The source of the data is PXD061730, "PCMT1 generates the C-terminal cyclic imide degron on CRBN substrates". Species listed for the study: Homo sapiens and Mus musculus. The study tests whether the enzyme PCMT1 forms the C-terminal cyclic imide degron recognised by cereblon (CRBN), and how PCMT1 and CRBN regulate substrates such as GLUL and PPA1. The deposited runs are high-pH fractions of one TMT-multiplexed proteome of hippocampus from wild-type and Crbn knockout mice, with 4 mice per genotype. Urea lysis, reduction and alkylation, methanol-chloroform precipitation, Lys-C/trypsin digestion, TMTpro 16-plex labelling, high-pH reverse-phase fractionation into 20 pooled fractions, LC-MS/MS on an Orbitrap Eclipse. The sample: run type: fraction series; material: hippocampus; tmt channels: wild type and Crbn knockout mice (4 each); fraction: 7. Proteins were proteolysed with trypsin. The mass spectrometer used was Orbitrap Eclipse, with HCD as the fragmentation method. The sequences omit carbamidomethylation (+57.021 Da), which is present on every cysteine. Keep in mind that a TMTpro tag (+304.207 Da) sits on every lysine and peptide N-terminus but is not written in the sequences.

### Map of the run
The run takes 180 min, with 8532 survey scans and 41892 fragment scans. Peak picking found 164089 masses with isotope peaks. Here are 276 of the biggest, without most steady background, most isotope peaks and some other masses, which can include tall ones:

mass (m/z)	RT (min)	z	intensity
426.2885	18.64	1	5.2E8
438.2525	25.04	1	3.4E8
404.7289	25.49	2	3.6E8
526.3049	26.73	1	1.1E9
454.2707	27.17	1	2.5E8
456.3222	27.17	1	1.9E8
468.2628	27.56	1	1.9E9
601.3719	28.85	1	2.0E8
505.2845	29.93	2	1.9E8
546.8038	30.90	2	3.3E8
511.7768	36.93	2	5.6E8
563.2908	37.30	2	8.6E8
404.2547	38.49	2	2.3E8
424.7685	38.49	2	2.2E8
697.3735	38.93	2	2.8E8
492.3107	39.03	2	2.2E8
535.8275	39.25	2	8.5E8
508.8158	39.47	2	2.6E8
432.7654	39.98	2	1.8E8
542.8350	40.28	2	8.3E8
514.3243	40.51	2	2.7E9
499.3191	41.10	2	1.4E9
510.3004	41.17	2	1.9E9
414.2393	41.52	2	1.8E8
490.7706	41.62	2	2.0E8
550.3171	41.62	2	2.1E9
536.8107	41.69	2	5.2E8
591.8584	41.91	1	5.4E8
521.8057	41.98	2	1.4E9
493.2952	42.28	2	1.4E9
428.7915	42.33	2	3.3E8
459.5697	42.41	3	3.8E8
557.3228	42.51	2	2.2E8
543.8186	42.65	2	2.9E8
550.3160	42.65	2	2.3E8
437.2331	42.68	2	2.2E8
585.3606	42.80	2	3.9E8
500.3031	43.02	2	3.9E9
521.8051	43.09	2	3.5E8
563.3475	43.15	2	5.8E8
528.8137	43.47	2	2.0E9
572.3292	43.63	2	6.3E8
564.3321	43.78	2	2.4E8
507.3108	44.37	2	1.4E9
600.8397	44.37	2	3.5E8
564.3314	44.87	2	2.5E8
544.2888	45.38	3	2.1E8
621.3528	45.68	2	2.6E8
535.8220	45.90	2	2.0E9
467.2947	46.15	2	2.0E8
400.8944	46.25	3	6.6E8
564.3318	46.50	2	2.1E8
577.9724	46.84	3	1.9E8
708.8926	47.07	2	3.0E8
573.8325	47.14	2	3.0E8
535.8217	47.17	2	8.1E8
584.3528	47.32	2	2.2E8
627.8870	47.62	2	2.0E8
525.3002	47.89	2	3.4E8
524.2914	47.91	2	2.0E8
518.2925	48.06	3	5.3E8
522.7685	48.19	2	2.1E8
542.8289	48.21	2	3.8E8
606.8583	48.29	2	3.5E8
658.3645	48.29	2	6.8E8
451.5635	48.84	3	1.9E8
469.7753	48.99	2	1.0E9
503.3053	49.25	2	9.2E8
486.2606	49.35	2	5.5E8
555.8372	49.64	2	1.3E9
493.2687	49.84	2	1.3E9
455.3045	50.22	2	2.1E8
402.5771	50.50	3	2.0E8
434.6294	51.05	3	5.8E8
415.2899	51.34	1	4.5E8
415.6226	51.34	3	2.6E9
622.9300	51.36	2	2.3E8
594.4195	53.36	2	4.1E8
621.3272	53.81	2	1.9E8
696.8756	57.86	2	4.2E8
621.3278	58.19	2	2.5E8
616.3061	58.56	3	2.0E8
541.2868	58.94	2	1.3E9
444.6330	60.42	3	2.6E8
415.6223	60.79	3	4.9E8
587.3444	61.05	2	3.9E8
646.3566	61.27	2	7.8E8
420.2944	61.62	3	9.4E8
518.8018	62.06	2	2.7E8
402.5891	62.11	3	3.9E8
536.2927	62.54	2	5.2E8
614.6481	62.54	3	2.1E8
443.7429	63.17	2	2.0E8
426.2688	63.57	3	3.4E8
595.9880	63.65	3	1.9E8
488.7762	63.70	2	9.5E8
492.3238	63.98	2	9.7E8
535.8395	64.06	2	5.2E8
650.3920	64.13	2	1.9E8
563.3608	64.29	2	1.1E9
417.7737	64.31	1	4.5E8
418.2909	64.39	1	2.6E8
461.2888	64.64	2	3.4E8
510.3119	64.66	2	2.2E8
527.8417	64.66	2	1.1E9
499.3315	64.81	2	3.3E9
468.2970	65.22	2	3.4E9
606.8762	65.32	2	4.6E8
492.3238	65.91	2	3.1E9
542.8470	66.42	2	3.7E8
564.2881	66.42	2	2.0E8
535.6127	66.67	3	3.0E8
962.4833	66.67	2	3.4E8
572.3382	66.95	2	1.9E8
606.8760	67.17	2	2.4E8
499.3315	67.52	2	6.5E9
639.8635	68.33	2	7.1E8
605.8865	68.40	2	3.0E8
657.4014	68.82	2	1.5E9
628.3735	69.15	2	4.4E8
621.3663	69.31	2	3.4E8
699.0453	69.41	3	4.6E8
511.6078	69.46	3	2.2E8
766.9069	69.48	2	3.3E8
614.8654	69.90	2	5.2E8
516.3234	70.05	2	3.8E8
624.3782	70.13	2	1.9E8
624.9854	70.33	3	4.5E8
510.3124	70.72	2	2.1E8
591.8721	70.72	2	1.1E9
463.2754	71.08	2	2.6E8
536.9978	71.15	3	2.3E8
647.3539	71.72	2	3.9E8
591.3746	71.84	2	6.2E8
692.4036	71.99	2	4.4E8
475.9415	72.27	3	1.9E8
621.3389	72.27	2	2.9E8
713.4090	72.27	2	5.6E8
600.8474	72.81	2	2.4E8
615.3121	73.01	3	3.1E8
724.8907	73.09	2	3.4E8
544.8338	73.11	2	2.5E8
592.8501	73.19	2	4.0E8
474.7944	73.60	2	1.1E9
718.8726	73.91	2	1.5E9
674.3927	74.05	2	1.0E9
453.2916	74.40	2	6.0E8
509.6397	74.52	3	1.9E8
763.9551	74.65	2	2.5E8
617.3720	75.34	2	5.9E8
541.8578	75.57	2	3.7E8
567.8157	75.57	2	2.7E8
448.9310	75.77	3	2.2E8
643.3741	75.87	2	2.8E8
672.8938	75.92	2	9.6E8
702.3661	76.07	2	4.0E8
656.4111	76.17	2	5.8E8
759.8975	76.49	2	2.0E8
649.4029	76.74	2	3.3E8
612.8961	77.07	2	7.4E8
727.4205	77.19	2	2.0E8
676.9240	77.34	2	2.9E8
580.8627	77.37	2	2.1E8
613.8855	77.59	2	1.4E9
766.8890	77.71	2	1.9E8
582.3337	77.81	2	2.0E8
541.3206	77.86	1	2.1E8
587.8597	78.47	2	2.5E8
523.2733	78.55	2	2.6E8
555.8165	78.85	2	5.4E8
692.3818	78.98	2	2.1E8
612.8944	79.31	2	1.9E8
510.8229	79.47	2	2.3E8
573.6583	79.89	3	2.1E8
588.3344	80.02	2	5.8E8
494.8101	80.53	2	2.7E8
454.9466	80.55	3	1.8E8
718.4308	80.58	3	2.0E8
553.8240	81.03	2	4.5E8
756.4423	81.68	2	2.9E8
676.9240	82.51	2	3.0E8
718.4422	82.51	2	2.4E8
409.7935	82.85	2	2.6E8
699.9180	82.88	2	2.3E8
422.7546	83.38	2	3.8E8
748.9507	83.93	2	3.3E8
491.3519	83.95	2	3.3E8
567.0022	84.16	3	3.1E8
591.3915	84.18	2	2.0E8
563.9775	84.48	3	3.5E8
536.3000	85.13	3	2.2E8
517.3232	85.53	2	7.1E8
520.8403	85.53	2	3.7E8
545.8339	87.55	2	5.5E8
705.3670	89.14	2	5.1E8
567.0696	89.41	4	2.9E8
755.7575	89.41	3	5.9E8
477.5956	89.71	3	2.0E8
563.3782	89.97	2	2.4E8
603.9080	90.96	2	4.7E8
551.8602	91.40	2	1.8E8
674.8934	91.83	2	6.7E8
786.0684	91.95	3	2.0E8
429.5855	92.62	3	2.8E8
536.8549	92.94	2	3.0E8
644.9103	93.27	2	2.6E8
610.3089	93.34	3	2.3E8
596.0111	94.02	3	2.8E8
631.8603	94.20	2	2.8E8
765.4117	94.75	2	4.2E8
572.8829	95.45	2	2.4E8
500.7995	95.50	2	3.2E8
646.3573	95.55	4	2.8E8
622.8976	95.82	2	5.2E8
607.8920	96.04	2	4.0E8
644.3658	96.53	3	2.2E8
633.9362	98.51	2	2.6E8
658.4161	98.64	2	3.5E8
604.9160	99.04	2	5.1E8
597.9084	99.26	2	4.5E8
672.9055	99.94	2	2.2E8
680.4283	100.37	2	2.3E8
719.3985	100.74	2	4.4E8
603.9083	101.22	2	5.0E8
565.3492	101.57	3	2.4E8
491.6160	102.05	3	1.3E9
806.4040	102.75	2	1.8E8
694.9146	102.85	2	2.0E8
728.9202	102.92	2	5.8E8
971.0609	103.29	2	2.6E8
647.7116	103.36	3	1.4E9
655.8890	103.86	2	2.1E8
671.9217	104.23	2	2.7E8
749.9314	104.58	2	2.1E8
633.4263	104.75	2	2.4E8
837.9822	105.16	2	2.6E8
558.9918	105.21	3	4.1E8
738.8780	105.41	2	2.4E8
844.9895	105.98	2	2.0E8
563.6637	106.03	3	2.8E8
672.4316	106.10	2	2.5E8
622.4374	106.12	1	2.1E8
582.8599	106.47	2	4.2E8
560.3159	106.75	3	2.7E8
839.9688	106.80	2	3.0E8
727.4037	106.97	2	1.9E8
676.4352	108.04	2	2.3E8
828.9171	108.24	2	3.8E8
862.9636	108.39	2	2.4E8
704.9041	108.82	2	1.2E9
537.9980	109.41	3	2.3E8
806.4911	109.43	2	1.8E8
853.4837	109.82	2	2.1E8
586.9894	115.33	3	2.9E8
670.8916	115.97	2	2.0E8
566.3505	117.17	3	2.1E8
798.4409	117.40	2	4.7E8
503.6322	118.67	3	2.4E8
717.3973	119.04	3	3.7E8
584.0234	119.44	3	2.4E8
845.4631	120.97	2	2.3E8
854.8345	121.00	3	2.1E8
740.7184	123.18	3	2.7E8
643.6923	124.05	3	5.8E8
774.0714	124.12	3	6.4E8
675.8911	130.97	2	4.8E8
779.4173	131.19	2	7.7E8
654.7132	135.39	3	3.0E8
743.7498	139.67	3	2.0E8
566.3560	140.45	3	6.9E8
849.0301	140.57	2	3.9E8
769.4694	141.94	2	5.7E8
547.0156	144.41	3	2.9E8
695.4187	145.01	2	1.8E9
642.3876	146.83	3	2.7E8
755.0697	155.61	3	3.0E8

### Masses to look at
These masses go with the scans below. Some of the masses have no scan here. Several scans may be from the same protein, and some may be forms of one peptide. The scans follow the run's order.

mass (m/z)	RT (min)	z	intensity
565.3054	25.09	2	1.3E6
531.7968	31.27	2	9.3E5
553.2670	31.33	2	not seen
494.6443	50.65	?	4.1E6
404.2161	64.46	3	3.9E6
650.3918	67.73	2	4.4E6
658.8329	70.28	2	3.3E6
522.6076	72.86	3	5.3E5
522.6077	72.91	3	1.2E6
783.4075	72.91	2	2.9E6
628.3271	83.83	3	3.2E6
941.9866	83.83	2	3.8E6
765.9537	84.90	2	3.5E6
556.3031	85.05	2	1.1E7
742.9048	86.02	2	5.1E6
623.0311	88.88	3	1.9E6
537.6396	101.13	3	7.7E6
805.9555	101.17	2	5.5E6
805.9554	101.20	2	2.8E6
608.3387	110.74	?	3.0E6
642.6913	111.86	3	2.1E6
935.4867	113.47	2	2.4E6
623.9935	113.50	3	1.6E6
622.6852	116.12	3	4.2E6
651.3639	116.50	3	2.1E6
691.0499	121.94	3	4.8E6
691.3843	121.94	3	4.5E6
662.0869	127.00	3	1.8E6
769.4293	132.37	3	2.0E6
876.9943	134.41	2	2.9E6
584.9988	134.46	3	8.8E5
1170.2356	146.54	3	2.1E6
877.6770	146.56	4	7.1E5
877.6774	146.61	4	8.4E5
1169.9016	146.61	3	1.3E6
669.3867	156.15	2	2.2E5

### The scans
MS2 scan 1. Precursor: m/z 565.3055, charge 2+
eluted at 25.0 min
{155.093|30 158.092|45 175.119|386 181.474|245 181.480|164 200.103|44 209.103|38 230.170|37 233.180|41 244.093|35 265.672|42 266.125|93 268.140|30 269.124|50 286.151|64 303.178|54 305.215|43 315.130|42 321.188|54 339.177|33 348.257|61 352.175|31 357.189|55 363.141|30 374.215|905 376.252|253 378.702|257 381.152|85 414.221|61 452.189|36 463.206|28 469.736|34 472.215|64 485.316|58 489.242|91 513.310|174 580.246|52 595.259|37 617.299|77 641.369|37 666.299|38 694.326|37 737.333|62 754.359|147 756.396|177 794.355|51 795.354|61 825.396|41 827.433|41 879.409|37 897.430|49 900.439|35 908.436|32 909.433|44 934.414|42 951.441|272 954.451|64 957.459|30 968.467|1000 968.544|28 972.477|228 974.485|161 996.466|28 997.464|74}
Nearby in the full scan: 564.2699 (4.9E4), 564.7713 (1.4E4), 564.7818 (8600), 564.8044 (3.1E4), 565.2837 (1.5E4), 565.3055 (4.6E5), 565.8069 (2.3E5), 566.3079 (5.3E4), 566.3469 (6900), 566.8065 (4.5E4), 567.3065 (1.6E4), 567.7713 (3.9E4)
First choice: AHQDAQR
Confidence in the match: 0.99
Fragment annotation: 158.09 (y1-NH3) | 175.12 (y1) | 200.10 (int(AQ)) | 244.09 (int(QD)) | 266.13 (int(HQ)) | 286.15 (y2-NH3) | 303.18 (y2) | 305.22 (tag ion) | 315.13 (int(QDA)) | 348.26 (a1) | 357.19 (y3-NH3) | 374.22 (y3) | 376.25 (b1) | 378.70 (b4++) | 381.15 (int(HQD)) | 414.22 (b5++) | 452.19 (int(HQDA)) | 469.74 (b6-NH3++) | 472.22 (y4-NH3) | 485.32 (a2) | 489.24 (y4) | 513.31 (b2) | 617.30 (y5) | 641.37 (b3) | 737.33 (y6-NH3) | 754.36 (y6) | 756.40 (b4) | 827.43 (b5)

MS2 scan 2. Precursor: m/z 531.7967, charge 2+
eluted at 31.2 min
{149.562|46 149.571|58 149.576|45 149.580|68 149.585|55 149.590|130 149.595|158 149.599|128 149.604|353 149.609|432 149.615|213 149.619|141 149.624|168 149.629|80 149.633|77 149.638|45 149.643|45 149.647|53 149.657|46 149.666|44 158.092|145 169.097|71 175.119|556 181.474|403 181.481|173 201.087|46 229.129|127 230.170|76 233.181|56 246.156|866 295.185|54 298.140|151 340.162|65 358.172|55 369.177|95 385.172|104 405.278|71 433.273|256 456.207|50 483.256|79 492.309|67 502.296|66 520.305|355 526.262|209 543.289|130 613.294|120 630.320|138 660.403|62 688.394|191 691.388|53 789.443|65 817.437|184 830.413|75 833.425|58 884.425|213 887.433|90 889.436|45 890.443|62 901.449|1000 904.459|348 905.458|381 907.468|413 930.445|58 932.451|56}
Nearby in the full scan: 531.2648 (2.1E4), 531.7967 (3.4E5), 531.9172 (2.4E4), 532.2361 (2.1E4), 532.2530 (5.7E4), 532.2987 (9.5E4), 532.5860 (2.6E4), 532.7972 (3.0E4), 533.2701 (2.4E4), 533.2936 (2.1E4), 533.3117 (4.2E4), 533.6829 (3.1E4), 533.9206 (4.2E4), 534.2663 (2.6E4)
First choice: QSPAEAR
Confidence in the match: 0.98
Fragment annotation: 158.09 (y1-NH3) | 175.12 (y1) | 229.13 (y2-NH3) | 246.16 (y2) | 298.14 (int(PAE)) | 358.17 (y3-NH3) | 369.18 (int(PAEA)) | 385.17 (int(SPAE)) | 405.28 (a1) | 433.27 (b1) | 492.31 (a2) | 502.30 (b2-H2O) | 520.31 (b2) | 526.26 (y5-NH3) | 543.29 (y5) | 613.29 (y6-NH3) | 630.32 (y6) | 660.40 (a4) | 688.39 (b4) | 789.44 (a5) | 817.44 (b5)

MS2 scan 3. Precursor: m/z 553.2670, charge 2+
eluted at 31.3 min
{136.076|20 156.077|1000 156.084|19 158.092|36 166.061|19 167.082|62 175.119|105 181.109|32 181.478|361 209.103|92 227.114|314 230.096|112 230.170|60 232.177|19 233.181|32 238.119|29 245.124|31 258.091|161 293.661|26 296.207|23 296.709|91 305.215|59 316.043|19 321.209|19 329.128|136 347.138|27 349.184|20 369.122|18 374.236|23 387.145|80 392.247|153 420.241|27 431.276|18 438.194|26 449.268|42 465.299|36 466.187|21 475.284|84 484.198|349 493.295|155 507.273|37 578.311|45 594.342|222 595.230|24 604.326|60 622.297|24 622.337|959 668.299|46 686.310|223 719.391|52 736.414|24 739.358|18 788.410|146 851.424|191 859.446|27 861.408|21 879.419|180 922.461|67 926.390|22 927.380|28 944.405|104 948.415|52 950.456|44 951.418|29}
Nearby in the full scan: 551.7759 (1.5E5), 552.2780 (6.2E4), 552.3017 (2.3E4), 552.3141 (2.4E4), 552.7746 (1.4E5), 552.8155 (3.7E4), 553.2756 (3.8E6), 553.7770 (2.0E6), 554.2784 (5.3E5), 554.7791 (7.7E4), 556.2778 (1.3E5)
First choice: STEPCAH
Confidence in the match: 0.99
Fragment annotation: 156.08 (y1) | 209.10 (y2-H2O) | 227.11 (y2) | 230.10 (int(PC-CO)) | 258.09 (int(PC)) | 305.22 (tag ion) | 329.13 (int(PCA)) | 387.15 (y3) | 392.25 (b1) | 465.30 (a2) | 466.19 (y4-H2O) | 475.28 (b2-H2O) | 484.20 (y4) | 493.30 (b2) | 594.34 (a3) | 595.23 (y5-H2O) | 604.33 (b3-H2O) | 622.34 (b3) | 719.39 (b4) | 851.42 (a5) | 861.41 (b5-H2O) | 879.42 (b5) | 922.46 (a6) | 950.46 (b6)

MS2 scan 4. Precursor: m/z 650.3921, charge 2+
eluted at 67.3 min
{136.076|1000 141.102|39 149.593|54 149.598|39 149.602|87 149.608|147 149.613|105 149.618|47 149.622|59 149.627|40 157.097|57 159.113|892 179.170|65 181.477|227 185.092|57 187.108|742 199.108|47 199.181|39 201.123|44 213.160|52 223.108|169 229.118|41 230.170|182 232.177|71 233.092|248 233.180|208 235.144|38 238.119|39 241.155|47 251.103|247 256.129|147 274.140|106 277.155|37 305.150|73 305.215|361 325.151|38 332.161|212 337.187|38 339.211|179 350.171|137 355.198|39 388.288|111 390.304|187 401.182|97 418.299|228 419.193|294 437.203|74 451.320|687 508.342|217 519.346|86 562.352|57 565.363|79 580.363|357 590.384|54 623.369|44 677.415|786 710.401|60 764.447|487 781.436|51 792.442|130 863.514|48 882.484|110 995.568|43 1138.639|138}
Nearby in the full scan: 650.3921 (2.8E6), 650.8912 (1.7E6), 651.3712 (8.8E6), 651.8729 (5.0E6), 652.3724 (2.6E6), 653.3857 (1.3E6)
First choice: ITASDGK
Confidence in the match: 0.99
Fragment annotation: 305.22 (tag ion) | 390.30 (a1) | 418.30 (b1) | 451.32 (y1) | 508.34 (y2) | 519.35 (b2) | 590.38 (b3) | 623.37 (y3) | 677.42 (b4) | 710.40 (y4) | 764.45 (a5) | 781.44 (y5) | 792.44 (b5) | 882.48 (y6)

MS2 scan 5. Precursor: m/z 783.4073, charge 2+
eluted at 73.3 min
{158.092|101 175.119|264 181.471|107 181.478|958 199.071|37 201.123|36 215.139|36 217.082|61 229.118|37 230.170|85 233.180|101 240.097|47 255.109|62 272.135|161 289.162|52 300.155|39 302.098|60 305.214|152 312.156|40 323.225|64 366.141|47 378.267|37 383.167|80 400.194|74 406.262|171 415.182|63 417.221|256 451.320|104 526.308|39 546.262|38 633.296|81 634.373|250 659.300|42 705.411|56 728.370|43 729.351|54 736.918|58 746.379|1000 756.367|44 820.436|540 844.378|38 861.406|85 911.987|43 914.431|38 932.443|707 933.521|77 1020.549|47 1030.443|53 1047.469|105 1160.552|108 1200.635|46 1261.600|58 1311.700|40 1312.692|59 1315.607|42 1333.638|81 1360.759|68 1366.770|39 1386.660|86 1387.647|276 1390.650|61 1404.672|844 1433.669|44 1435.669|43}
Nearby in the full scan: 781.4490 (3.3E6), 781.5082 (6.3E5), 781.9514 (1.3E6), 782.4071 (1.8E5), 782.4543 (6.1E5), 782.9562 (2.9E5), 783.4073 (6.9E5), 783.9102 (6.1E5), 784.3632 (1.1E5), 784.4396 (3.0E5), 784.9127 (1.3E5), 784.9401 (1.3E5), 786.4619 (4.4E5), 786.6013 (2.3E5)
First choice: TLDADISEQNR
Confidence in the match: 0.99
Fragment annotation: 158.09 (y1-NH3) | 175.12 (y1) | 199.07 (int(SE-H2O)) | 201.12 (int(IS)) | 217.08 (int(SE)) | 229.12 (int(LD)) | 272.14 (y2-NH3) | 289.16 (y2) | 300.16 (int(LDA)) | 302.10 (int(DAD)) | 305.21 (tag ion) | 378.27 (a1) | 400.19 (y3-NH3) | 406.26 (b1) | 415.18 (int(LDAD)) | 417.22 (y3) | 546.26 (y4) | 633.30 (y5) | 634.37 (b3) | 705.41 (b4) | 728.37 (y6-H2O) | 729.35 (y6-NH3) | 746.38 (y6) | 820.44 (b5) | 844.38 (y7-NH3) | 861.41 (y7) | 914.43 (y8-H2O) | 932.44 (y8) | 933.52 (b6) | 1020.55 (b7) | 1030.44 (y9-NH3) | 1047.47 (y9) | 1160.55 (y10)

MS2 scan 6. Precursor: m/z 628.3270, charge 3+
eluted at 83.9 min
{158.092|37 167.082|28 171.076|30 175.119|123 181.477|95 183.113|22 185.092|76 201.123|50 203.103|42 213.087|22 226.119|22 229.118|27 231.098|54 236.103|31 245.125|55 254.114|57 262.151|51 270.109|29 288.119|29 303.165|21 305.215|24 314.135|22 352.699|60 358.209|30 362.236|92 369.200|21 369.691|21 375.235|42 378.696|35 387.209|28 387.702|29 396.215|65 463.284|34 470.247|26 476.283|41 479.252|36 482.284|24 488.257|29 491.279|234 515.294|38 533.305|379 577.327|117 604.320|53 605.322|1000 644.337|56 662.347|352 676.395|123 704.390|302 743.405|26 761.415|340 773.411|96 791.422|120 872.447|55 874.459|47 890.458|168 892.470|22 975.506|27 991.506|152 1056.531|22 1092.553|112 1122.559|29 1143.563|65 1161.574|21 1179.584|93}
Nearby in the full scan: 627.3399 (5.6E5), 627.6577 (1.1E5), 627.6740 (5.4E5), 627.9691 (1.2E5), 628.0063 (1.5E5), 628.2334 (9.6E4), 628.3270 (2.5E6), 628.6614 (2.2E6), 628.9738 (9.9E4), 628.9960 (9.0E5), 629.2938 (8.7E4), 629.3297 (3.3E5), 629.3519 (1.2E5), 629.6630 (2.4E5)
First choice: GENVSTTEVEGTLSR
Confidence in the match: 0.99
Fragment annotation: 158.09 (y1-NH3) | 175.12 (y1) | 183.11 (int(LS-H2O)) | 185.09 (int(TT-H2O)) | 201.12 (int(LS)) | 203.10 (int(TT)) | 213.09 (int(TE-H2O)) | 229.12 (int(EV)) | 231.10 (int(TE)) | 245.13 (y2-NH3) | 262.15 (y2) | 270.11 (int(EGT-H2O)) | 288.12 (int(EGT)) | 305.22 (tag ion) | 358.21 (y3-NH3) | 362.24 (b1) | 375.24 (y3) | 463.28 (a2) | 476.28 (y4) | 491.28 (b2) | 515.29 (y5-H2O) | 533.31 (y5) | 577.33 (a3) | 605.32 (b3) | 644.34 (y6-H2O) | 662.35 (y6) | 676.40 (a4) | 704.39 (b4) | 743.41 (y7-H2O) | 761.42 (y7) | 773.41 (b5-H2O) | 791.42 (b5) | 872.45 (y8-H2O) | 874.46 (b6-H2O) | 890.46 (y8) | 892.47 (b6) | 975.51 (b7-H2O) | 991.51 (y9) | 1092.55 (y10) | 1122.56 (b8) | 1161.57 (y11-H2O) | 1179.58 (y11)

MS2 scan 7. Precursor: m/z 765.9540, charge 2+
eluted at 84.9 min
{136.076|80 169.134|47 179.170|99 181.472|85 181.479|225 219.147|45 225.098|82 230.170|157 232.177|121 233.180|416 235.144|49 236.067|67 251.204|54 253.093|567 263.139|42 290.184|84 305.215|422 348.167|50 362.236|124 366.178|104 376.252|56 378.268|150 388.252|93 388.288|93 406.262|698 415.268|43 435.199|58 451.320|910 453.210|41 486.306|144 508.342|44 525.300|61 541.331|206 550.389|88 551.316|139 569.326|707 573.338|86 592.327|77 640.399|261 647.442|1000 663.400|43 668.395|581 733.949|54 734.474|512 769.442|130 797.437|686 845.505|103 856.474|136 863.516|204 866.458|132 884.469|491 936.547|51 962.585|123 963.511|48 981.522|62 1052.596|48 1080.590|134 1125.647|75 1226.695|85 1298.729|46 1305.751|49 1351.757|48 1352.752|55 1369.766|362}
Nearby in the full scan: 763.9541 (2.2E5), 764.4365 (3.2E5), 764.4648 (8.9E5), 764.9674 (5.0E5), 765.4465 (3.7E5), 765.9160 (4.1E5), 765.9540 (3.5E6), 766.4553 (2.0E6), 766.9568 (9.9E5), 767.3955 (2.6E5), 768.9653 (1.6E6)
First choice: TYVESPVK
Confidence in the match: 0.99
Fragment annotation: 136.08 (imm(Y)) | 235.14 (int(YV-CO)) | 263.14 (int(YV)) | 305.22 (tag ion) | 378.27 (a1) | 406.26 (b1) | 451.32 (y1) | 541.33 (a2) | 550.39 (y2) | 551.32 (b2-H2O) | 569.33 (b2) | 640.40 (a3) | 647.44 (y3) | 668.40 (b3) | 734.47 (y4) | 769.44 (a4) | 797.44 (b4) | 845.51 (y5-H2O) | 856.47 (a5) | 863.52 (y5) | 866.46 (b5-H2O) | 884.47 (b5) | 962.59 (y6) | 963.51 (b6-H2O) | 981.52 (b6) | 1052.60 (a7) | 1080.59 (b7) | 1125.65 (y7)

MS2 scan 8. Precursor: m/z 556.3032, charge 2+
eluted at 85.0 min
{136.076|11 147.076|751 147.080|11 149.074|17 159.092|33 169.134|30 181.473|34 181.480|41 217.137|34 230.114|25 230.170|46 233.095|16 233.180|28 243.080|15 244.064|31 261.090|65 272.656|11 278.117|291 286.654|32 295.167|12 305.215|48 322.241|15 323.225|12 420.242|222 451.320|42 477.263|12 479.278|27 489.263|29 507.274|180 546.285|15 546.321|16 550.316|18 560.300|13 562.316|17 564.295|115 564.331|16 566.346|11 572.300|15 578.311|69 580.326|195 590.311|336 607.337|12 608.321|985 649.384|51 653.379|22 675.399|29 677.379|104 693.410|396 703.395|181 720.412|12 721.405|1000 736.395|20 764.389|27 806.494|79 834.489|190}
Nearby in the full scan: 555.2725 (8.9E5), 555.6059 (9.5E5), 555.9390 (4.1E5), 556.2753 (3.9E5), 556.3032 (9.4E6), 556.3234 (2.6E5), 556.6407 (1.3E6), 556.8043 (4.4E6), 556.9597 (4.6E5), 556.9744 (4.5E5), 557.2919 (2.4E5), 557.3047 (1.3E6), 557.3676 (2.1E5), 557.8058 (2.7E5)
First choice: DSTLIMQ
Confidence in the match: 0.99
Fragment annotation: 147.08 (y1) | 261.09 (y2-NH3) | 278.12 (y2) | 305.22 (tag ion) | 420.24 (b1) | 479.28 (a2) | 489.26 (b2-H2O) | 507.27 (b2) | 580.33 (a3) | 590.31 (b3-H2O) | 608.32 (b3) | 693.41 (a4) | 703.40 (b4-H2O) | 721.41 (b4) | 806.49 (a5) | 834.49 (b5)

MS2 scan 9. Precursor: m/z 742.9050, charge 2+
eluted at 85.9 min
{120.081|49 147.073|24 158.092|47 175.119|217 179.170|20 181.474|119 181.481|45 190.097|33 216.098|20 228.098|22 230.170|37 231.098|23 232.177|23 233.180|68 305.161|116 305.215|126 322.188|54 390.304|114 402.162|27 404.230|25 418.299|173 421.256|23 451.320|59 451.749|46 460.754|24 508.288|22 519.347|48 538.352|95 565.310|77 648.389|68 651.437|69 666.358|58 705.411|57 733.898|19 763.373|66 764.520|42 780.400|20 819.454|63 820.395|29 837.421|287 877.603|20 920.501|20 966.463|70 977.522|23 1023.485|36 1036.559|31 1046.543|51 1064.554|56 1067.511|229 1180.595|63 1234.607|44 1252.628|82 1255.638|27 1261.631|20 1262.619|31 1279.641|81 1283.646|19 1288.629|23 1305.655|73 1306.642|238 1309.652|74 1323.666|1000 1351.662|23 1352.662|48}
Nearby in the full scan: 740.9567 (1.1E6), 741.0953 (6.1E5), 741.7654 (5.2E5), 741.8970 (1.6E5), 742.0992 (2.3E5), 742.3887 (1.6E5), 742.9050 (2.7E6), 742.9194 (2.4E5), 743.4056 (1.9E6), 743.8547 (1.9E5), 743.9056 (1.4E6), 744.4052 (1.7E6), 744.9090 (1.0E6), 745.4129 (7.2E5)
First choice: ITEGNTGSVFR
Confidence in the match: 0.99
Fragment annotation: 120.08 (imm(F)) | 158.09 (y1-NH3) | 175.12 (y1) | 216.10 (int(NT)) | 231.10 (int(TE)) | 305.16 (y2-NH3) | 305.22 (tag ion) | 322.19 (y2) | 390.30 (a1) | 402.16 (int(TEGN)) | 404.23 (y3-NH3) | 418.30 (b1) | 421.26 (y3) | 508.29 (y4) | 519.35 (b2) | 565.31 (y5) | 648.39 (b3) | 666.36 (y6) | 705.41 (b4) | 733.90 (p-H2O++) | 763.37 (y7-NH3) | 780.40 (y7) | 819.45 (b5) | 820.40 (y8-NH3) | 837.42 (y8) | 920.50 (b6) | 966.46 (y9) | 977.52 (b7) | 1036.56 (a8) | 1046.54 (b8-H2O) | 1064.55 (b8) | 1067.51 (y10)

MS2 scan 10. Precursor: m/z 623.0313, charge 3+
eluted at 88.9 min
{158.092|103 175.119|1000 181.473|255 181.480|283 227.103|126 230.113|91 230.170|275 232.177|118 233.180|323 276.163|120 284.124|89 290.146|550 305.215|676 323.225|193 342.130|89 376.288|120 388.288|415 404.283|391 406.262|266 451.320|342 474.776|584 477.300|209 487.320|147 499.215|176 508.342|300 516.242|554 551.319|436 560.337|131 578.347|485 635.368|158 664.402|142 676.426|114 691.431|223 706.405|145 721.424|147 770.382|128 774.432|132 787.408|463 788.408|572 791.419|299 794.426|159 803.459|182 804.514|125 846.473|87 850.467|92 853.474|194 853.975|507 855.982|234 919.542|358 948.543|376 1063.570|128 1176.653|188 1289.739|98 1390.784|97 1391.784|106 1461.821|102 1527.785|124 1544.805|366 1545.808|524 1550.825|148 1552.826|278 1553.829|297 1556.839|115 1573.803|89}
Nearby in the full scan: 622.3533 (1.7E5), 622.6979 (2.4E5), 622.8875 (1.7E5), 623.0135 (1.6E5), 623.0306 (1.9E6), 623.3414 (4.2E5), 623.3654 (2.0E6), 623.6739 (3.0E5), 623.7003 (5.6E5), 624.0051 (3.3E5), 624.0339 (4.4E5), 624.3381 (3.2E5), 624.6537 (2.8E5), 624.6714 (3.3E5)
First choice: TATILDKPEDR
Confidence in the match: 0.99
Fragment annotation: 158.09 (y1-NH3) | 175.12 (y1) | 290.15 (y2) | 305.22 (tag ion) | 342.13 (int(PED)) | 406.26 (b1) | 474.78 (y5++) | 477.30 (b2) | 499.22 (y4-NH3) | 516.24 (y4) | 560.34 (b3-H2O) | 578.35 (b3) | 676.43 (b7++) | 691.43 (b4) | 774.43 (int(DKPE)) | 804.51 (b5) | 919.54 (b6) | 948.54 (y5) | 1063.57 (y6) | 1176.65 (y7) | 1289.74 (y8) | 1390.78 (y9) | 1391.78 (y9 isotope) | 1461.82 (y10)

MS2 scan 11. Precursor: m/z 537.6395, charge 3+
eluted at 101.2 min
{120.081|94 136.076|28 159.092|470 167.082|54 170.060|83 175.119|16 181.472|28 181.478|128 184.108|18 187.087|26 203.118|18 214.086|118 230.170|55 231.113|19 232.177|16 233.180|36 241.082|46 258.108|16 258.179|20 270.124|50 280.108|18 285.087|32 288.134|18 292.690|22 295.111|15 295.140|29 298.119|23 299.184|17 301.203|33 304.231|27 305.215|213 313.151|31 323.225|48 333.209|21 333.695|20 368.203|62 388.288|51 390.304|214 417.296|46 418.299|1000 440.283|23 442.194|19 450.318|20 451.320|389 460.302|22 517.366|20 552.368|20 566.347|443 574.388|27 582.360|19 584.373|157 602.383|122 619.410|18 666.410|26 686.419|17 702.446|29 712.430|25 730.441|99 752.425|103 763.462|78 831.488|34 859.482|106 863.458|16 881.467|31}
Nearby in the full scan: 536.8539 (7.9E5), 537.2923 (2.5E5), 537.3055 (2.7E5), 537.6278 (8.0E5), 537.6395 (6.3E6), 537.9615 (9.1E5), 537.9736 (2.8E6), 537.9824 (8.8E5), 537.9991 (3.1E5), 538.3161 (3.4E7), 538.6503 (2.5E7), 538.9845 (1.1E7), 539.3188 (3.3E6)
First choice: LPSQEWDK
Confidence in the match: 0.99
Fragment annotation: 159.09 (imm(W)) | 258.11 (int(QE)) | 295.14 (int(PSQ-H2O)) | 305.22 (tag ion) | 313.15 (int(PSQ)) | 368.20 (y3-NH3++) | 390.30 (a1) | 418.30 (b1) | 442.19 (int(PSQE)) | 451.32 (y1) | 566.35 (y2) | 574.39 (a3) | 584.37 (b3-H2O) | 602.38 (b3) | 702.45 (a4) | 712.43 (b4-H2O) | 730.44 (b4) | 752.43 (y3) | 831.49 (a5) | 859.48 (b5) | 863.46 (y4-H2O) | 881.47 (y4)

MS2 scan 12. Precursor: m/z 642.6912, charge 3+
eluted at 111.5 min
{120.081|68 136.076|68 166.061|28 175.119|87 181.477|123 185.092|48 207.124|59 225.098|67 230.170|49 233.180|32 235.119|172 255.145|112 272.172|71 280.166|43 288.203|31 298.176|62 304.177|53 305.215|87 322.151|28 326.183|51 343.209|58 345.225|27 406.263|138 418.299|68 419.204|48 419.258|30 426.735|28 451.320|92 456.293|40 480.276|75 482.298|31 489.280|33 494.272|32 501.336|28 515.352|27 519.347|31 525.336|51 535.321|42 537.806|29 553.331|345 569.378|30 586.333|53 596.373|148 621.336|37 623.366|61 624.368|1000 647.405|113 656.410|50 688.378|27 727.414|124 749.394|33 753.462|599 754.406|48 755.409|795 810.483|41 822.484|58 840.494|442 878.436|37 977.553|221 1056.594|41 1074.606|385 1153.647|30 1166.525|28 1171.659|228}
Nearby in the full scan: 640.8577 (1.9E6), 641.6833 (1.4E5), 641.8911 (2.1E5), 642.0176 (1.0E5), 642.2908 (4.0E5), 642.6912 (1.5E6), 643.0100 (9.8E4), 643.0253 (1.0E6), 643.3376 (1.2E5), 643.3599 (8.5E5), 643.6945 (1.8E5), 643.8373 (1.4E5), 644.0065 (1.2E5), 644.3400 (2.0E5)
First choice: TFAMPPHSPSLIAPR
Confidence in the match: 0.99
Fragment annotation: 120.08 (imm(F)) | 175.12 (y1) | 185.09 (int(SP)) | 207.12 (int(PH-CO)) | 225.10 (int(HS)) | 235.12 (int(PH)) | 255.15 (y2-NH3) | 272.17 (y2) | 280.17 (int(PSL-H2O)) | 298.18 (int(PSL)) | 305.22 (tag ion) | 322.15 (int(PHS)) | 326.18 (y3-NH3) | 343.21 (y3) | 406.26 (b1) | 419.20 (int(PPHS)) | 456.29 (y4) | 480.28 (y9-H2O++) | 482.30 (int(PSLIA)) | 489.28 (y9++) | 525.34 (a2) | 535.32 (b2-H2O) | 537.81 (y10++) | 553.33 (b2) | 569.38 (y5) | 586.33 (y11++) | 596.37 (a3) | 624.37 (b3) | 656.41 (y6) | 727.41 (a4) | 753.46 (y7) | 755.41 (b4) | 822.48 (y8-H2O) | 840.49 (y8) | 977.55 (y9) | 1056.59 (y10-H2O) | 1074.61 (y10) | 1153.65 (y11-H2O) | 1171.66 (y11)

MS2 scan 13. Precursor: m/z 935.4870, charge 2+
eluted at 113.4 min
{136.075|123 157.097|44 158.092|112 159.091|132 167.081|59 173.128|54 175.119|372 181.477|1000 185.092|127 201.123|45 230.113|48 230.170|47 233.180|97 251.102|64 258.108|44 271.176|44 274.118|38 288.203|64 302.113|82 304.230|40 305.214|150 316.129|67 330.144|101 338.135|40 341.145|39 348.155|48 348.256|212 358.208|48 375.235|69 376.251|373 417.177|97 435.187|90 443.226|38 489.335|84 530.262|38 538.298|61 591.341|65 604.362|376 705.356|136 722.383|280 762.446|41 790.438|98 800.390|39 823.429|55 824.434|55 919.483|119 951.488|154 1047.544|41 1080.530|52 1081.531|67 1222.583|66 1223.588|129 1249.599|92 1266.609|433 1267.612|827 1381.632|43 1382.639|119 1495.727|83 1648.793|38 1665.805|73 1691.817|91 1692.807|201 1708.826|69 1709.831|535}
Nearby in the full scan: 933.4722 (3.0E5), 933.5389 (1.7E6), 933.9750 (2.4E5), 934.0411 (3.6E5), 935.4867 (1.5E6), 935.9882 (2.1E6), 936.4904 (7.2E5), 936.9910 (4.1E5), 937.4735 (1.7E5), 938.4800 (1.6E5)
First choice: ALDWEQTPSYSLR
Confidence in the match: 0.99
Fragment annotation: 136.08 (imm(Y)) | 157.10 (int(PS-CO)) | 158.09 (y1-NH3) | 159.09 (imm(W)) | 167.08 (int(PS-H2O)) | 173.13 (int(SL-CO)) | 175.12 (y1) | 185.09 (int(PS)) | 201.12 (int(SL)) | 230.11 (int(QT)) | 251.10 (int(SY)) | 258.11 (int(EQ)) | 271.18 (y2-NH3) | 274.12 (int(DW-CO)) | 288.20 (y2) | 302.11 (int(DW)) | 305.21 (tag ion) | 316.13 (int(WE)) | 330.14 (int(PSY-H2O)) | 338.14 (int(SYS)) | 348.16 (int(PSY)) | 348.26 (a1) | 358.21 (y3-NH3) | 375.24 (y3) | 376.25 (b1) | 435.19 (int(PSYS)) | 489.34 (b2) | 538.30 (y4) | 604.36 (b3) | 705.36 (y6-NH3) | 722.38 (y6) | 762.45 (a4) | 790.44 (b4) | 823.43 (y7) | 824.43 (y7 isotope) | 919.48 (b5) | 951.49 (y8) | 1047.54 (b6) | 1080.53 (y9) | 1081.53 (y9 isotope) | 1266.61 (y10) | 1381.63 (y11) | 1495.73 (b10)

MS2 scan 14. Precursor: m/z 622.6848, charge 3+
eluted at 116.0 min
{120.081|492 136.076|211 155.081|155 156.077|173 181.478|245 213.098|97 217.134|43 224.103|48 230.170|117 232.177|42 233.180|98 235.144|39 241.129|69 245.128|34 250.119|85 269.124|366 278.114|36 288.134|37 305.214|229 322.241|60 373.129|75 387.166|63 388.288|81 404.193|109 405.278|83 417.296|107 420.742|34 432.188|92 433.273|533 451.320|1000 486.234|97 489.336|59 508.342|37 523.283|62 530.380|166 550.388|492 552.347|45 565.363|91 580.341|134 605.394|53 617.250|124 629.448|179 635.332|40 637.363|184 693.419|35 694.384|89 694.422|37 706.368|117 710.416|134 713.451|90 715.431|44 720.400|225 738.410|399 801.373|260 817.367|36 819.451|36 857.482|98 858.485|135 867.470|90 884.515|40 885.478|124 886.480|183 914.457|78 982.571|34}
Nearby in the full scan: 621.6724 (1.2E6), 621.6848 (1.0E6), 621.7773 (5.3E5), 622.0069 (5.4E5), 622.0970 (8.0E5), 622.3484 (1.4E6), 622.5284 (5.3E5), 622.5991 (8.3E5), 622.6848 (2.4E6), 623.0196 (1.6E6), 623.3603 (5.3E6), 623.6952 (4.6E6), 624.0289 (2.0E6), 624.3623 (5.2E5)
First choice: QFGTFPGNYVK
Confidence in the match: 0.99
Fragment annotation: 120.08 (imm(F)) | 136.08 (imm(Y)) | 155.08 (int(PG)) | 217.13 (int(FP-CO)) | 245.13 (int(FP)) | 250.12 (int(NY-CO)) | 269.12 (int(PGN)) | 278.11 (int(NY)) | 305.21 (tag ion) | 405.28 (a1) | 432.19 (int(PGNY)) | 433.27 (b1) | 451.32 (y1) | 550.39 (y2) | 552.35 (a2) | 580.34 (b2) | 637.36 (b3) | 710.42 (a4) | 713.45 (y3) | 720.40 (b4-H2O) | 738.41 (b4) | 857.48 (a5) | 867.47 (b5-H2O) | 884.52 (y5) | 885.48 (b5)

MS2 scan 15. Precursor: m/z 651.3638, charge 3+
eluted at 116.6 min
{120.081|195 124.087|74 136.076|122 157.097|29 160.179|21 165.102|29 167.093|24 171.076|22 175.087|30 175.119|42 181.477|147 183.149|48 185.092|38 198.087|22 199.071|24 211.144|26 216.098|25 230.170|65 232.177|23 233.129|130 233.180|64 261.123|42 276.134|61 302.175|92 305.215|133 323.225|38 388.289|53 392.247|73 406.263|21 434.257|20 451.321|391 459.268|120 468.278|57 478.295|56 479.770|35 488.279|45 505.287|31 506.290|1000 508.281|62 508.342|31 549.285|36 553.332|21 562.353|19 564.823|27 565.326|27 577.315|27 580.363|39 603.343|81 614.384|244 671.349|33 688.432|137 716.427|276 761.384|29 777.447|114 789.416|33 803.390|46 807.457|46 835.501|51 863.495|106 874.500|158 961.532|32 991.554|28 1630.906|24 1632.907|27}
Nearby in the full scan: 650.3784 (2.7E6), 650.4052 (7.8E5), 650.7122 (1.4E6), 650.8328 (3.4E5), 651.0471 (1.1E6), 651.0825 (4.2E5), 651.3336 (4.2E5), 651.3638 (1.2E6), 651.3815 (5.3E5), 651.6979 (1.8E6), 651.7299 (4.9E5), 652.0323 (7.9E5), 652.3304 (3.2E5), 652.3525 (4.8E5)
First choice: SNPLFQSPYYK
Confidence in the match: 0.99
Fragment annotation: 120.08 (imm(F)) | 136.08 (imm(Y)) | 157.10 (int(SP-CO)) | 183.15 (int(PL-CO)) | 185.09 (int(SP)) | 198.09 (int(QS-H2O)) | 211.14 (int(PL)) | 216.10 (int(QS)) | 233.13 (int(PY-CO)) | 261.12 (int(PY)) | 276.13 (int(FQ)) | 305.22 (tag ion) | 392.25 (b1) | 451.32 (y1) | 478.30 (a2) | 488.28 (b2-H2O) | 506.29 (b2) | 603.34 (b3) | 614.38 (y2) | 688.43 (a4) | 716.43 (b4) | 777.45 (y3) | 835.50 (a5) | 863.50 (b5) | 874.50 (y4) | 961.53 (y5) | 991.55 (b6)

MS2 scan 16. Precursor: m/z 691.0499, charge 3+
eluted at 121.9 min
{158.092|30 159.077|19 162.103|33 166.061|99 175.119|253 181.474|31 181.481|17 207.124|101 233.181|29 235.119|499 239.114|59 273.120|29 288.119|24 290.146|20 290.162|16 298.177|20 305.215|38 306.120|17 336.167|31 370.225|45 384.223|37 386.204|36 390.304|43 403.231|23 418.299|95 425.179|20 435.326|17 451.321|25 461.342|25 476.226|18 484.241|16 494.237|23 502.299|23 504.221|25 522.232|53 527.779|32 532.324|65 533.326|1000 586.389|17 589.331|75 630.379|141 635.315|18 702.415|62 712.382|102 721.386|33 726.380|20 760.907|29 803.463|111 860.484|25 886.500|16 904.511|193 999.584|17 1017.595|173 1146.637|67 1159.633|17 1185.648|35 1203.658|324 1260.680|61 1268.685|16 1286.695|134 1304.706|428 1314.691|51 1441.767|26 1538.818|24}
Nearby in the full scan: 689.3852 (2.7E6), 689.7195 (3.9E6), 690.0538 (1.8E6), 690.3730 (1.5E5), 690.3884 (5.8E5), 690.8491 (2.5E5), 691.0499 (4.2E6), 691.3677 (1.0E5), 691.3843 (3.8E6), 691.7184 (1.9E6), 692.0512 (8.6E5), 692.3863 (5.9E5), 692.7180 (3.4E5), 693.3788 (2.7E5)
First choice: LDPHTGELTTLSVLDR
Confidence in the match: 0.99
Fragment annotation: 158.09 (y1-NH3) | 159.08 (int(TG)) | 175.12 (y1) | 207.12 (int(PH-CO)) | 235.12 (int(PH)) | 239.11 (int(HT)) | 273.12 (y2-NH3) | 288.12 (int(TGE)) | 290.15 (y2) | 305.22 (tag ion) | 336.17 (int(PHT)) | 384.22 (b4++) | 386.20 (y3-NH3) | 390.30 (a1) | 403.23 (y3) | 418.30 (b1) | 425.18 (int(HTGE)) | 502.30 (y4) | 522.23 (int(PHTGE)) | 527.78 (b7++) | 533.33 (b2) | 589.33 (y5) | 630.38 (b3) | 635.32 (int(PHTGEL)) | 702.42 (y6) | 712.38 (y13-H2O++) | 721.39 (y13++) | 760.91 (y14-H2O++) | 803.46 (y7) | 886.50 (y8-H2O) | 904.51 (y8) | 999.58 (y9-H2O) | 1017.60 (y9) | 1146.64 (y10) | 1185.65 (y11-H2O) | 1203.66 (y11) | 1268.69 (b9) | 1286.70 (y12-H2O) | 1304.71 (y12) | 1441.77 (y13) | 1538.82 (y14)

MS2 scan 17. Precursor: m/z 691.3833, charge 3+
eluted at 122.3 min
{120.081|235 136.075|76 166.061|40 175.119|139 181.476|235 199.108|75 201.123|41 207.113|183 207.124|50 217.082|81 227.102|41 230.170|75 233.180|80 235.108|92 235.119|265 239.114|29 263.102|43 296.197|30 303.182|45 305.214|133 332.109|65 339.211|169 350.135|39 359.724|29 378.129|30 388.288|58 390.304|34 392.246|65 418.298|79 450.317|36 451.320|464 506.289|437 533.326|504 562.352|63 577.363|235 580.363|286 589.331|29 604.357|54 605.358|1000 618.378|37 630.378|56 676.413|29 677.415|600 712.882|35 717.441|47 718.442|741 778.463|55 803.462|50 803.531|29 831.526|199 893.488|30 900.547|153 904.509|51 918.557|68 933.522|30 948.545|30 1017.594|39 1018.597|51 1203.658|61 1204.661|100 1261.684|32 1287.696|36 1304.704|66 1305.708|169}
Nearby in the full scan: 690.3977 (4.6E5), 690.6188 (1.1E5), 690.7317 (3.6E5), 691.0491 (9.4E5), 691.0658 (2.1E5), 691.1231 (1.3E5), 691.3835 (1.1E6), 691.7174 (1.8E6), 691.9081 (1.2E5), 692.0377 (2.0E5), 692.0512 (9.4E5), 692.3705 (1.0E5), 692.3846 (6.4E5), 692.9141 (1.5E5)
First choice: LDPHTGELTTLSVLDR selected as M+1
Confidence in the match: 0.90
Fragment annotation: 175.12 (y1) | 305.21 (tag ion) | 390.30 (a1) | 418.30 (b1) | 533.33 (b2) | 589.33 (y5) | 630.38 (b3) | 803.46 (y7) | 904.51 (y8) | 1017.59 (y9) | 1018.60 (y9 isotope) | 1203.66 (y11) | 1204.66 (y11 isotope) | 1304.70 (y12) | 1305.71 (y12 isotope)

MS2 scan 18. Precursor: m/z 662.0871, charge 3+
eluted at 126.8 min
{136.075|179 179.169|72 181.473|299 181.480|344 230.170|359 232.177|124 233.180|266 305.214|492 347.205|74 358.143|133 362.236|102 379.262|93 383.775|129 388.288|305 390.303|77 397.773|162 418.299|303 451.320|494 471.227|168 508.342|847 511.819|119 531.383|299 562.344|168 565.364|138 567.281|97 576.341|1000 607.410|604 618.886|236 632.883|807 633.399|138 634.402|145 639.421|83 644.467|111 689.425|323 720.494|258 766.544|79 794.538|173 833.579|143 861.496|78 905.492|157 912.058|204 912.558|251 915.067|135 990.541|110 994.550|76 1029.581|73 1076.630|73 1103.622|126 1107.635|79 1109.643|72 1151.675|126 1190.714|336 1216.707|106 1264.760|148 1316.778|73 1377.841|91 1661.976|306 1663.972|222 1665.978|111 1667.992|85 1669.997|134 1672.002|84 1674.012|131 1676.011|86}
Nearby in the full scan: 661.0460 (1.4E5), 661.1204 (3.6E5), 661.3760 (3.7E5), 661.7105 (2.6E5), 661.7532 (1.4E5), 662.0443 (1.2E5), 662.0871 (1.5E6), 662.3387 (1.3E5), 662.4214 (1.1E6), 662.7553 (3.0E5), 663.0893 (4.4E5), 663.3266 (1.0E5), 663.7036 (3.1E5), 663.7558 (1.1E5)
First choice: GKPMELIVGK
Confidence in the match: 0.99
Fragment annotation: 305.21 (tag ion) | 358.14 (int(PME)) | 362.24 (b1) | 397.77 (b2++) | 451.32 (y1) | 471.23 (int(PMEL)) | 508.34 (y2) | 511.82 (b4++) | 576.34 (b5++) | 607.41 (y3) | 632.88 (b6++) | 689.43 (b7++) | 720.49 (y4) | 766.54 (a2) | 794.54 (b2) | 833.58 (y5) | 1076.63 (y7-NH3) | 1151.68 (b5) | 1190.71 (y8) | 1264.76 (b6) | 1377.84 (b7)

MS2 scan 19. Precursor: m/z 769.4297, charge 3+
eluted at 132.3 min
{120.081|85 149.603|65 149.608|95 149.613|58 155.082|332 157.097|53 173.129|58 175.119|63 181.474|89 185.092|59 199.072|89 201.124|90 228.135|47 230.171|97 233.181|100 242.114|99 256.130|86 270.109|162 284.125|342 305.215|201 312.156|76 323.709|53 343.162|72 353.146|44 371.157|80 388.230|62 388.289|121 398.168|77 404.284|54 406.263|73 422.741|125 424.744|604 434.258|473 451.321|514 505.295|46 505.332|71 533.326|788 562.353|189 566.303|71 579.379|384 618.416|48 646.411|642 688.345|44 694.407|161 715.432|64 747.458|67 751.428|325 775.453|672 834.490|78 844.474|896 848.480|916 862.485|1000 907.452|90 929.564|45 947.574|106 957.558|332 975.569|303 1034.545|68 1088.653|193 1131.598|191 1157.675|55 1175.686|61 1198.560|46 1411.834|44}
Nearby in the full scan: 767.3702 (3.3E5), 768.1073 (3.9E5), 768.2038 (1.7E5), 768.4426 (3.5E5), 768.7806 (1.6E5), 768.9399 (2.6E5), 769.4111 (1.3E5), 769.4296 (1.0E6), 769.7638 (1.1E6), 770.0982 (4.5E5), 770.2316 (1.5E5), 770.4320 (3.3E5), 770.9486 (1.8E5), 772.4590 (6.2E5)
First choice: EVLESILSPGEPGDQK
Confidence in the match: 0.99
Fragment annotation: 155.08 (int(PG)) | 157.10 (int(SP-CO)) | 173.13 (int(SI-CO)) | 185.09 (int(SP)) | 201.12 (int(SI)) | 242.11 (int(SPG)) | 270.11 (int(PGD)) | 284.13 (int(PGE)) | 305.22 (tag ion) | 371.16 (int(SPGE)) | 398.17 (int(PGDQ)) | 406.26 (a1) | 424.74 (y5++) | 434.26 (b1) | 451.32 (y1) | 505.33 (a2) | 533.33 (b2) | 562.35 (y2-NH3) | 566.30 (y8++) | 579.38 (y2) | 618.42 (a3) | 646.41 (b3) | 694.41 (y3) | 747.46 (a4) | 751.43 (y4) | 775.45 (b4) | 834.49 (a5) | 844.47 (b5-H2O) | 848.48 (y5) | 862.49 (b5) | 947.57 (a6) | 957.56 (b6-H2O) | 975.57 (b6) | 1034.55 (y7) | 1088.65 (b7) | 1131.60 (y8) | 1157.68 (b8-H2O) | 1175.69 (b8)

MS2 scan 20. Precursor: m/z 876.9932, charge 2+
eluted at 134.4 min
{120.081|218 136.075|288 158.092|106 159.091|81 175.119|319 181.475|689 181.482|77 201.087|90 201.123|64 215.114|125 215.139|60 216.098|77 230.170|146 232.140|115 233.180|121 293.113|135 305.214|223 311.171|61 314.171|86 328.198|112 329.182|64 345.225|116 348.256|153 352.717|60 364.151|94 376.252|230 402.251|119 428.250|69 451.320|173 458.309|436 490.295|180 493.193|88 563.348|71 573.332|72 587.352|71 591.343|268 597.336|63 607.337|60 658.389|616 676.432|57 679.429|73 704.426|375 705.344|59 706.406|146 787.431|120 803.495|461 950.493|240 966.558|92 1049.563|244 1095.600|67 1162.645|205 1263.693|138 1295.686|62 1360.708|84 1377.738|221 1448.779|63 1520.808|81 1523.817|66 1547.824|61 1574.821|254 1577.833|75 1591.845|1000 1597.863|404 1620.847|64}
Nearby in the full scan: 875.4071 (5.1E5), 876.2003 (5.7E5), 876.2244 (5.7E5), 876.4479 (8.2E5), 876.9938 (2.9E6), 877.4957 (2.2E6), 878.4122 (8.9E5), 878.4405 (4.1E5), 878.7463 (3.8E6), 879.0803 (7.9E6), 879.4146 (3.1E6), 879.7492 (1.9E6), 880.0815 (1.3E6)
First choice: ANTLVYEAELLGR
Confidence in the match: 0.99
Fragment annotation: 136.08 (imm(Y)) | 158.09 (y1-NH3) | 175.12 (y1) | 201.09 (int(EA)) | 215.11 (y2-NH3) | 215.14 (int(TL)) | 216.10 (int(NT)) | 232.14 (y2) | 293.11 (int(YE)) | 305.21 (tag ion) | 311.17 (int(NTL-H2O)) | 314.17 (int(AEL)) | 328.20 (y3-NH3) | 329.18 (int(NTL)) | 345.23 (y3) | 348.26 (a1) | 364.15 (int(YEA)) | 376.25 (b1) | 428.25 (int(NTLV)) | 458.31 (y4) | 490.30 (b2) | 493.19 (int(YEAE)) | 563.35 (a3) | 573.33 (b3-H2O) | 587.35 (y5) | 591.34 (b3) | 658.39 (y6) | 676.43 (a4) | 704.43 (b4) | 787.43 (y7) | 803.50 (b5) | 950.49 (y8) | 966.56 (b6) | 1049.56 (y9) | 1095.60 (b7) | 1162.65 (y10) | 1263.69 (y11) | 1295.69 (b9) | 1360.71 (y12-NH3) | 1377.74 (y12)

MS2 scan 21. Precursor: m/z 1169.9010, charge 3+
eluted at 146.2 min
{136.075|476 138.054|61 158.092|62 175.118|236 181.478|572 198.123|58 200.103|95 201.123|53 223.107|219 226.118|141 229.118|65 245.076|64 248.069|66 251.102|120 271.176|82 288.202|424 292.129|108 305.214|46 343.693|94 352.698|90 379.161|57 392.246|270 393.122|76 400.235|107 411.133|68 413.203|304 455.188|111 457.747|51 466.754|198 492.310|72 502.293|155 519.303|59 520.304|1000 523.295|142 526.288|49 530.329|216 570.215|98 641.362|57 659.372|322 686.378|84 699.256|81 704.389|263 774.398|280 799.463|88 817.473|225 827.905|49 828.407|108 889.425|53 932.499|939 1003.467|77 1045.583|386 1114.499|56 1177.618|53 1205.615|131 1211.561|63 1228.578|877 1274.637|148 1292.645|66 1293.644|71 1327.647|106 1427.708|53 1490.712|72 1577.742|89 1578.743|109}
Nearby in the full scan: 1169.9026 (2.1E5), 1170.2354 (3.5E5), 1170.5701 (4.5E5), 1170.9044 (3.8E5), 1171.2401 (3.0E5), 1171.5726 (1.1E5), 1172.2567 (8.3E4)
First choice: SQPSLDLCSYQALYSYVPQNDDELELR
Confidence in the match: 0.99
Fragment annotation: 136.08 (imm(Y)) | 158.09 (y1-NH3) | 175.12 (y1) | 198.12 (int(QP-CO)) | 200.10 (int(QA)) | 201.12 (int(SL)) | 223.11 (int(SY-CO)) | 226.12 (int(QP)) | 229.12 (int(LD)) | 245.08 (int(DE)) | 248.07 (int(CS)) | 251.10 (int(SY)) | 271.18 (y2-NH3) | 288.20 (y2) | 292.13 (int(YQ)) | 305.21 (tag ion) | 379.16 (int(SYQ)) | 392.25 (b1) | 393.12 (int(CSY-H2O)) | 411.13 (int(CSY)) | 413.20 (int(PSLD)) | 455.19 (int(PQND)) | 492.31 (a2) | 502.29 (b2-H2O) | 520.30 (b2) | 526.29 (int(PSLDL)) | 530.33 (y4) | 570.22 (int(PQNDD)) | 641.36 (y5-H2O) | 659.37 (y5) | 686.38 (b4-H2O) | 699.26 (int(PQNDDE)) | 704.39 (b4) | 774.40 (y6) | 799.46 (b5-H2O) | 817.47 (b5) | 889.43 (y7) | 932.50 (b6) | 1003.47 (y8) | 1045.58 (b7) | 1114.50 (y9-NH3) | 1177.62 (a8) | 1205.62 (b8) | 1211.56 (y10-NH3) | 1228.58 (y10) | 1274.64 (b9-H2O) | 1292.65 (b9) | 1293.64 (b9 isotope) | 1327.65 (y11) | 1490.71 (y12) | 1577.74 (y13) | 1578.74 (y13 isotope)

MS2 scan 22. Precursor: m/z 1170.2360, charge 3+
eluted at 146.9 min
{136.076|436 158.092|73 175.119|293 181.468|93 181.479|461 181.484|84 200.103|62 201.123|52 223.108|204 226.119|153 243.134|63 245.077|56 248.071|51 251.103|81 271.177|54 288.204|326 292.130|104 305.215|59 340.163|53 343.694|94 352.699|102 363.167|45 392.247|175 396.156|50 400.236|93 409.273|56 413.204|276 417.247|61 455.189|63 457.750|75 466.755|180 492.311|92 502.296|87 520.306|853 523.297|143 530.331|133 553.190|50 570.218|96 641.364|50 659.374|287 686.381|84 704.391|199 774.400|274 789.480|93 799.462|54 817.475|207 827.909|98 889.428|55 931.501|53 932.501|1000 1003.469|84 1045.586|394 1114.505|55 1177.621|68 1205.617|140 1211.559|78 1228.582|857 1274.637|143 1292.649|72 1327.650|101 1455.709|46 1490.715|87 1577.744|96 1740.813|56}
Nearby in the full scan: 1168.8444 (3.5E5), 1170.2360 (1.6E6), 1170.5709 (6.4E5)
First choice: SQPSLDLCSYQALYSYVPQNDDELELR selected as M+1
Confidence in the match: 0.99
Fragment annotation: 136.08 (imm(Y)) | 158.09 (y1-NH3) | 175.12 (y1) | 200.10 (int(QA)) | 201.12 (int(SL)) | 223.11 (int(SY-CO)) | 226.12 (int(QP)) | 243.13 (int(EL)) | 245.08 (int(DE)) | 248.07 (int(CS)) | 251.10 (int(SY)) | 271.18 (y2-NH3) | 288.20 (y2) | 292.13 (int(YQ)) | 305.22 (tag ion) | 340.16 (int(PQN)) | 363.17 (int(YQA)) | 392.25 (b1) | 413.20 (int(PSLD)) | 417.25 (y3) | 455.19 (int(PQND)) | 492.31 (a2) | 502.30 (b2-H2O) | 520.31 (b2) | 530.33 (y4) | 570.22 (int(PQNDD)) | 641.36 (y5-H2O) | 659.37 (y5) | 686.38 (b4-H2O) | 704.39 (b4) | 774.40 (y6) | 789.48 (a5) | 799.46 (b5-H2O) | 817.48 (b5) | 889.43 (y7) | 932.50 (b6) | 1003.47 (y8) | 1045.59 (b7) | 1114.51 (y9-NH3) | 1177.62 (a8) | 1205.62 (b8) | 1211.56 (y10-NH3) | 1228.58 (y10) | 1274.64 (b9-H2O) | 1292.65 (b9) | 1327.65 (y11) | 1455.71 (b10) | 1490.72 (y12) | 1577.74 (y13) | 1740.81 (y14)

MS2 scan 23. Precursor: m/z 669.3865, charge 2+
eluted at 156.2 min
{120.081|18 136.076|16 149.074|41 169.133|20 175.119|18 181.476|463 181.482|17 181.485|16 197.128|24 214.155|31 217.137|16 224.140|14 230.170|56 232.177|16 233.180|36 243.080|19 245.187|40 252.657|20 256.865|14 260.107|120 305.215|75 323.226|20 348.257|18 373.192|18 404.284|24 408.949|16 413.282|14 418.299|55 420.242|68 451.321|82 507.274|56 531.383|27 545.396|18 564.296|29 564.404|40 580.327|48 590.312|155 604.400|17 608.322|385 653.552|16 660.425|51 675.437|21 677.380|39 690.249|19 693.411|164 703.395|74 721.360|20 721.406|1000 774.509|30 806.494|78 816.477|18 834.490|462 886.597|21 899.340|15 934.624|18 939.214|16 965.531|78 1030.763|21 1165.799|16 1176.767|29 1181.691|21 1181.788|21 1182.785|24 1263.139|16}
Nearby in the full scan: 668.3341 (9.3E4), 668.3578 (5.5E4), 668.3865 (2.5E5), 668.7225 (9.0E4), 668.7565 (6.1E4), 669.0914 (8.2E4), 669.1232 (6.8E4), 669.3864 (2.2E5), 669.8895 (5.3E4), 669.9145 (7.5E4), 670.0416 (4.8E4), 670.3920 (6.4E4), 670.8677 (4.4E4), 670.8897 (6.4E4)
Relative to scan 8, this peptide measures about 226.17 Da heavier. The peaks in common include that scan's b1, b2, b3, b4 and b5.
First choice: DSTLIMQLL
Confidence in the match: 0.99
Fragment annotation: 245.19 (y2) | 260.11 (int(MQ)) | 305.22 (tag ion) | 373.19 (int(IMQ)) | 420.24 (b1) | 507.27 (b2) | 580.33 (a3) | 590.31 (b3-H2O) | 608.32 (b3) | 693.41 (a4) | 703.40 (b4-H2O) | 721.41 (b4) | 806.49 (a5) | 816.48 (b5-H2O) | 834.49 (b5) | 965.53 (b6)

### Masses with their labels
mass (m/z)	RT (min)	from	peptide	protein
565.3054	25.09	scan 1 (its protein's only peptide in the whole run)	AHQDAQR	Jup (rests on one peptide)
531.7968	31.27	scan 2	QSPAEAR	Ppp1r18
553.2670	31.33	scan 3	STEPCAH	Ddt
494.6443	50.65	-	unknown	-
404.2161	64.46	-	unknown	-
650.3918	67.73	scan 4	ITASDGK	Fat2
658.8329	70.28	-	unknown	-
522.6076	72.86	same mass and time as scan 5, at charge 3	TLDADISEQNR	Fat2
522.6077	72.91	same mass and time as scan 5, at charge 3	TLDADISEQNR	Fat2
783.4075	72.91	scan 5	TLDADISEQNR	Fat2
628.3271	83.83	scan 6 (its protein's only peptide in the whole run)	GENVSTTEVEGTLSR	Slc27a4 (rests on one peptide)
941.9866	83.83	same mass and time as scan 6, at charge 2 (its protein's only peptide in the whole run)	GENVSTTEVEGTLSR	Slc27a4 (rests on one peptide)
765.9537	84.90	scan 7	TYVESPVK	Fat2
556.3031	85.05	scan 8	DSTLIMQ	Ywhag (or a close relative)
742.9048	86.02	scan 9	ITEGNTGSVFR	Fat2
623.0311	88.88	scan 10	TATILDKPEDR	Ddt
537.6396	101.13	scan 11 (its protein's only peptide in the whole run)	LPSQEWDK	Alg2 (rests on one peptide)
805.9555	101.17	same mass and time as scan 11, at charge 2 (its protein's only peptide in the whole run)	LPSQEWDK	Alg2 (rests on one peptide)
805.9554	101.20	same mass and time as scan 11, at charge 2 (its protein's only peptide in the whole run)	LPSQEWDK	Alg2 (rests on one peptide)
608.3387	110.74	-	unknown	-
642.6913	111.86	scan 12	TFAMPPHSPSLIAPR	Icam5
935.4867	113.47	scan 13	ALDWEQTPSYSLR	Fat2
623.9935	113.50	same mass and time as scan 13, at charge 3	ALDWEQTPSYSLR	Fat2
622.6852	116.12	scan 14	QFGTFPGNYVK	Sorbs1
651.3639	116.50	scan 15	SNPLFQSPYYK	Fat2
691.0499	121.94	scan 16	LDPHTGELTTLSVLDR	Fat2
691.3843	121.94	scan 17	LDPHTGELTTLSVLDR selected as M+1	Fat2
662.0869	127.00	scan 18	GKPMELIVGK	Aip
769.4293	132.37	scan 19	EVLESILSPGEPGDQK	Ppp1r18
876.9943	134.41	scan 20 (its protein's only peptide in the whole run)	ANTLVYEAELLGR	Dennd4b (rests on one peptide)
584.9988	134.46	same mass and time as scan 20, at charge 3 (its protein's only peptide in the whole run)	ANTLVYEAELLGR	Dennd4b (rests on one peptide)
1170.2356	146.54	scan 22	SQPSLDLCSYQALYSYVPQNDDELELR selected as M+1	Sorbs1
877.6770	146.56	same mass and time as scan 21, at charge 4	SQPSLDLCSYQALYSYVPQNDDELELR	Sorbs1
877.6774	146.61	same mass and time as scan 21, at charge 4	SQPSLDLCSYQALYSYVPQNDDELELR	Sorbs1
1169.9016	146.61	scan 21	SQPSLDLCSYQALYSYVPQNDDELELR	Sorbs1
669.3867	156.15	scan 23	DSTLIMQLL	Ywhag (or a close relative)

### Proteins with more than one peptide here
- Scans 2 and 19: 2 peptides of Phostensin (Ppp1r18, Q8BQ30). These scans cover residues 173-179 and 217-232 of its 594 residues.
- Scans 3 and 10: 2 peptides of D-dopachrome decarboxylase (Ddt, O35215). These scans cover residues 27-37 and 53-59 of its 118 residues.
- Scans 4, 5, 7, 9, 13, 15, 16 and 17: 7 peptides of Protocadherin Fat 2 (Fat2, Q5F226). These scans cover residues 50-57, 640-646, 2167-2177, 2932-2942, 3062-3077, 3385-3397 and 3468-3478 of its 4351 residues.
- Scans 8 and 23: 2 peptides of 14-3-3 protein gamma (Ywhag, P61982). These scans cover residues 218-226 of its 247 residues. Each could also come from a close relative.
- Scans 14, 21 and 22: 2 peptides of Sorbin and SH3 domain-containing protein 1 (Sorbs1, Q62417). These scans cover residues 1225-1251 and 1276-1286 of its 1290 residues.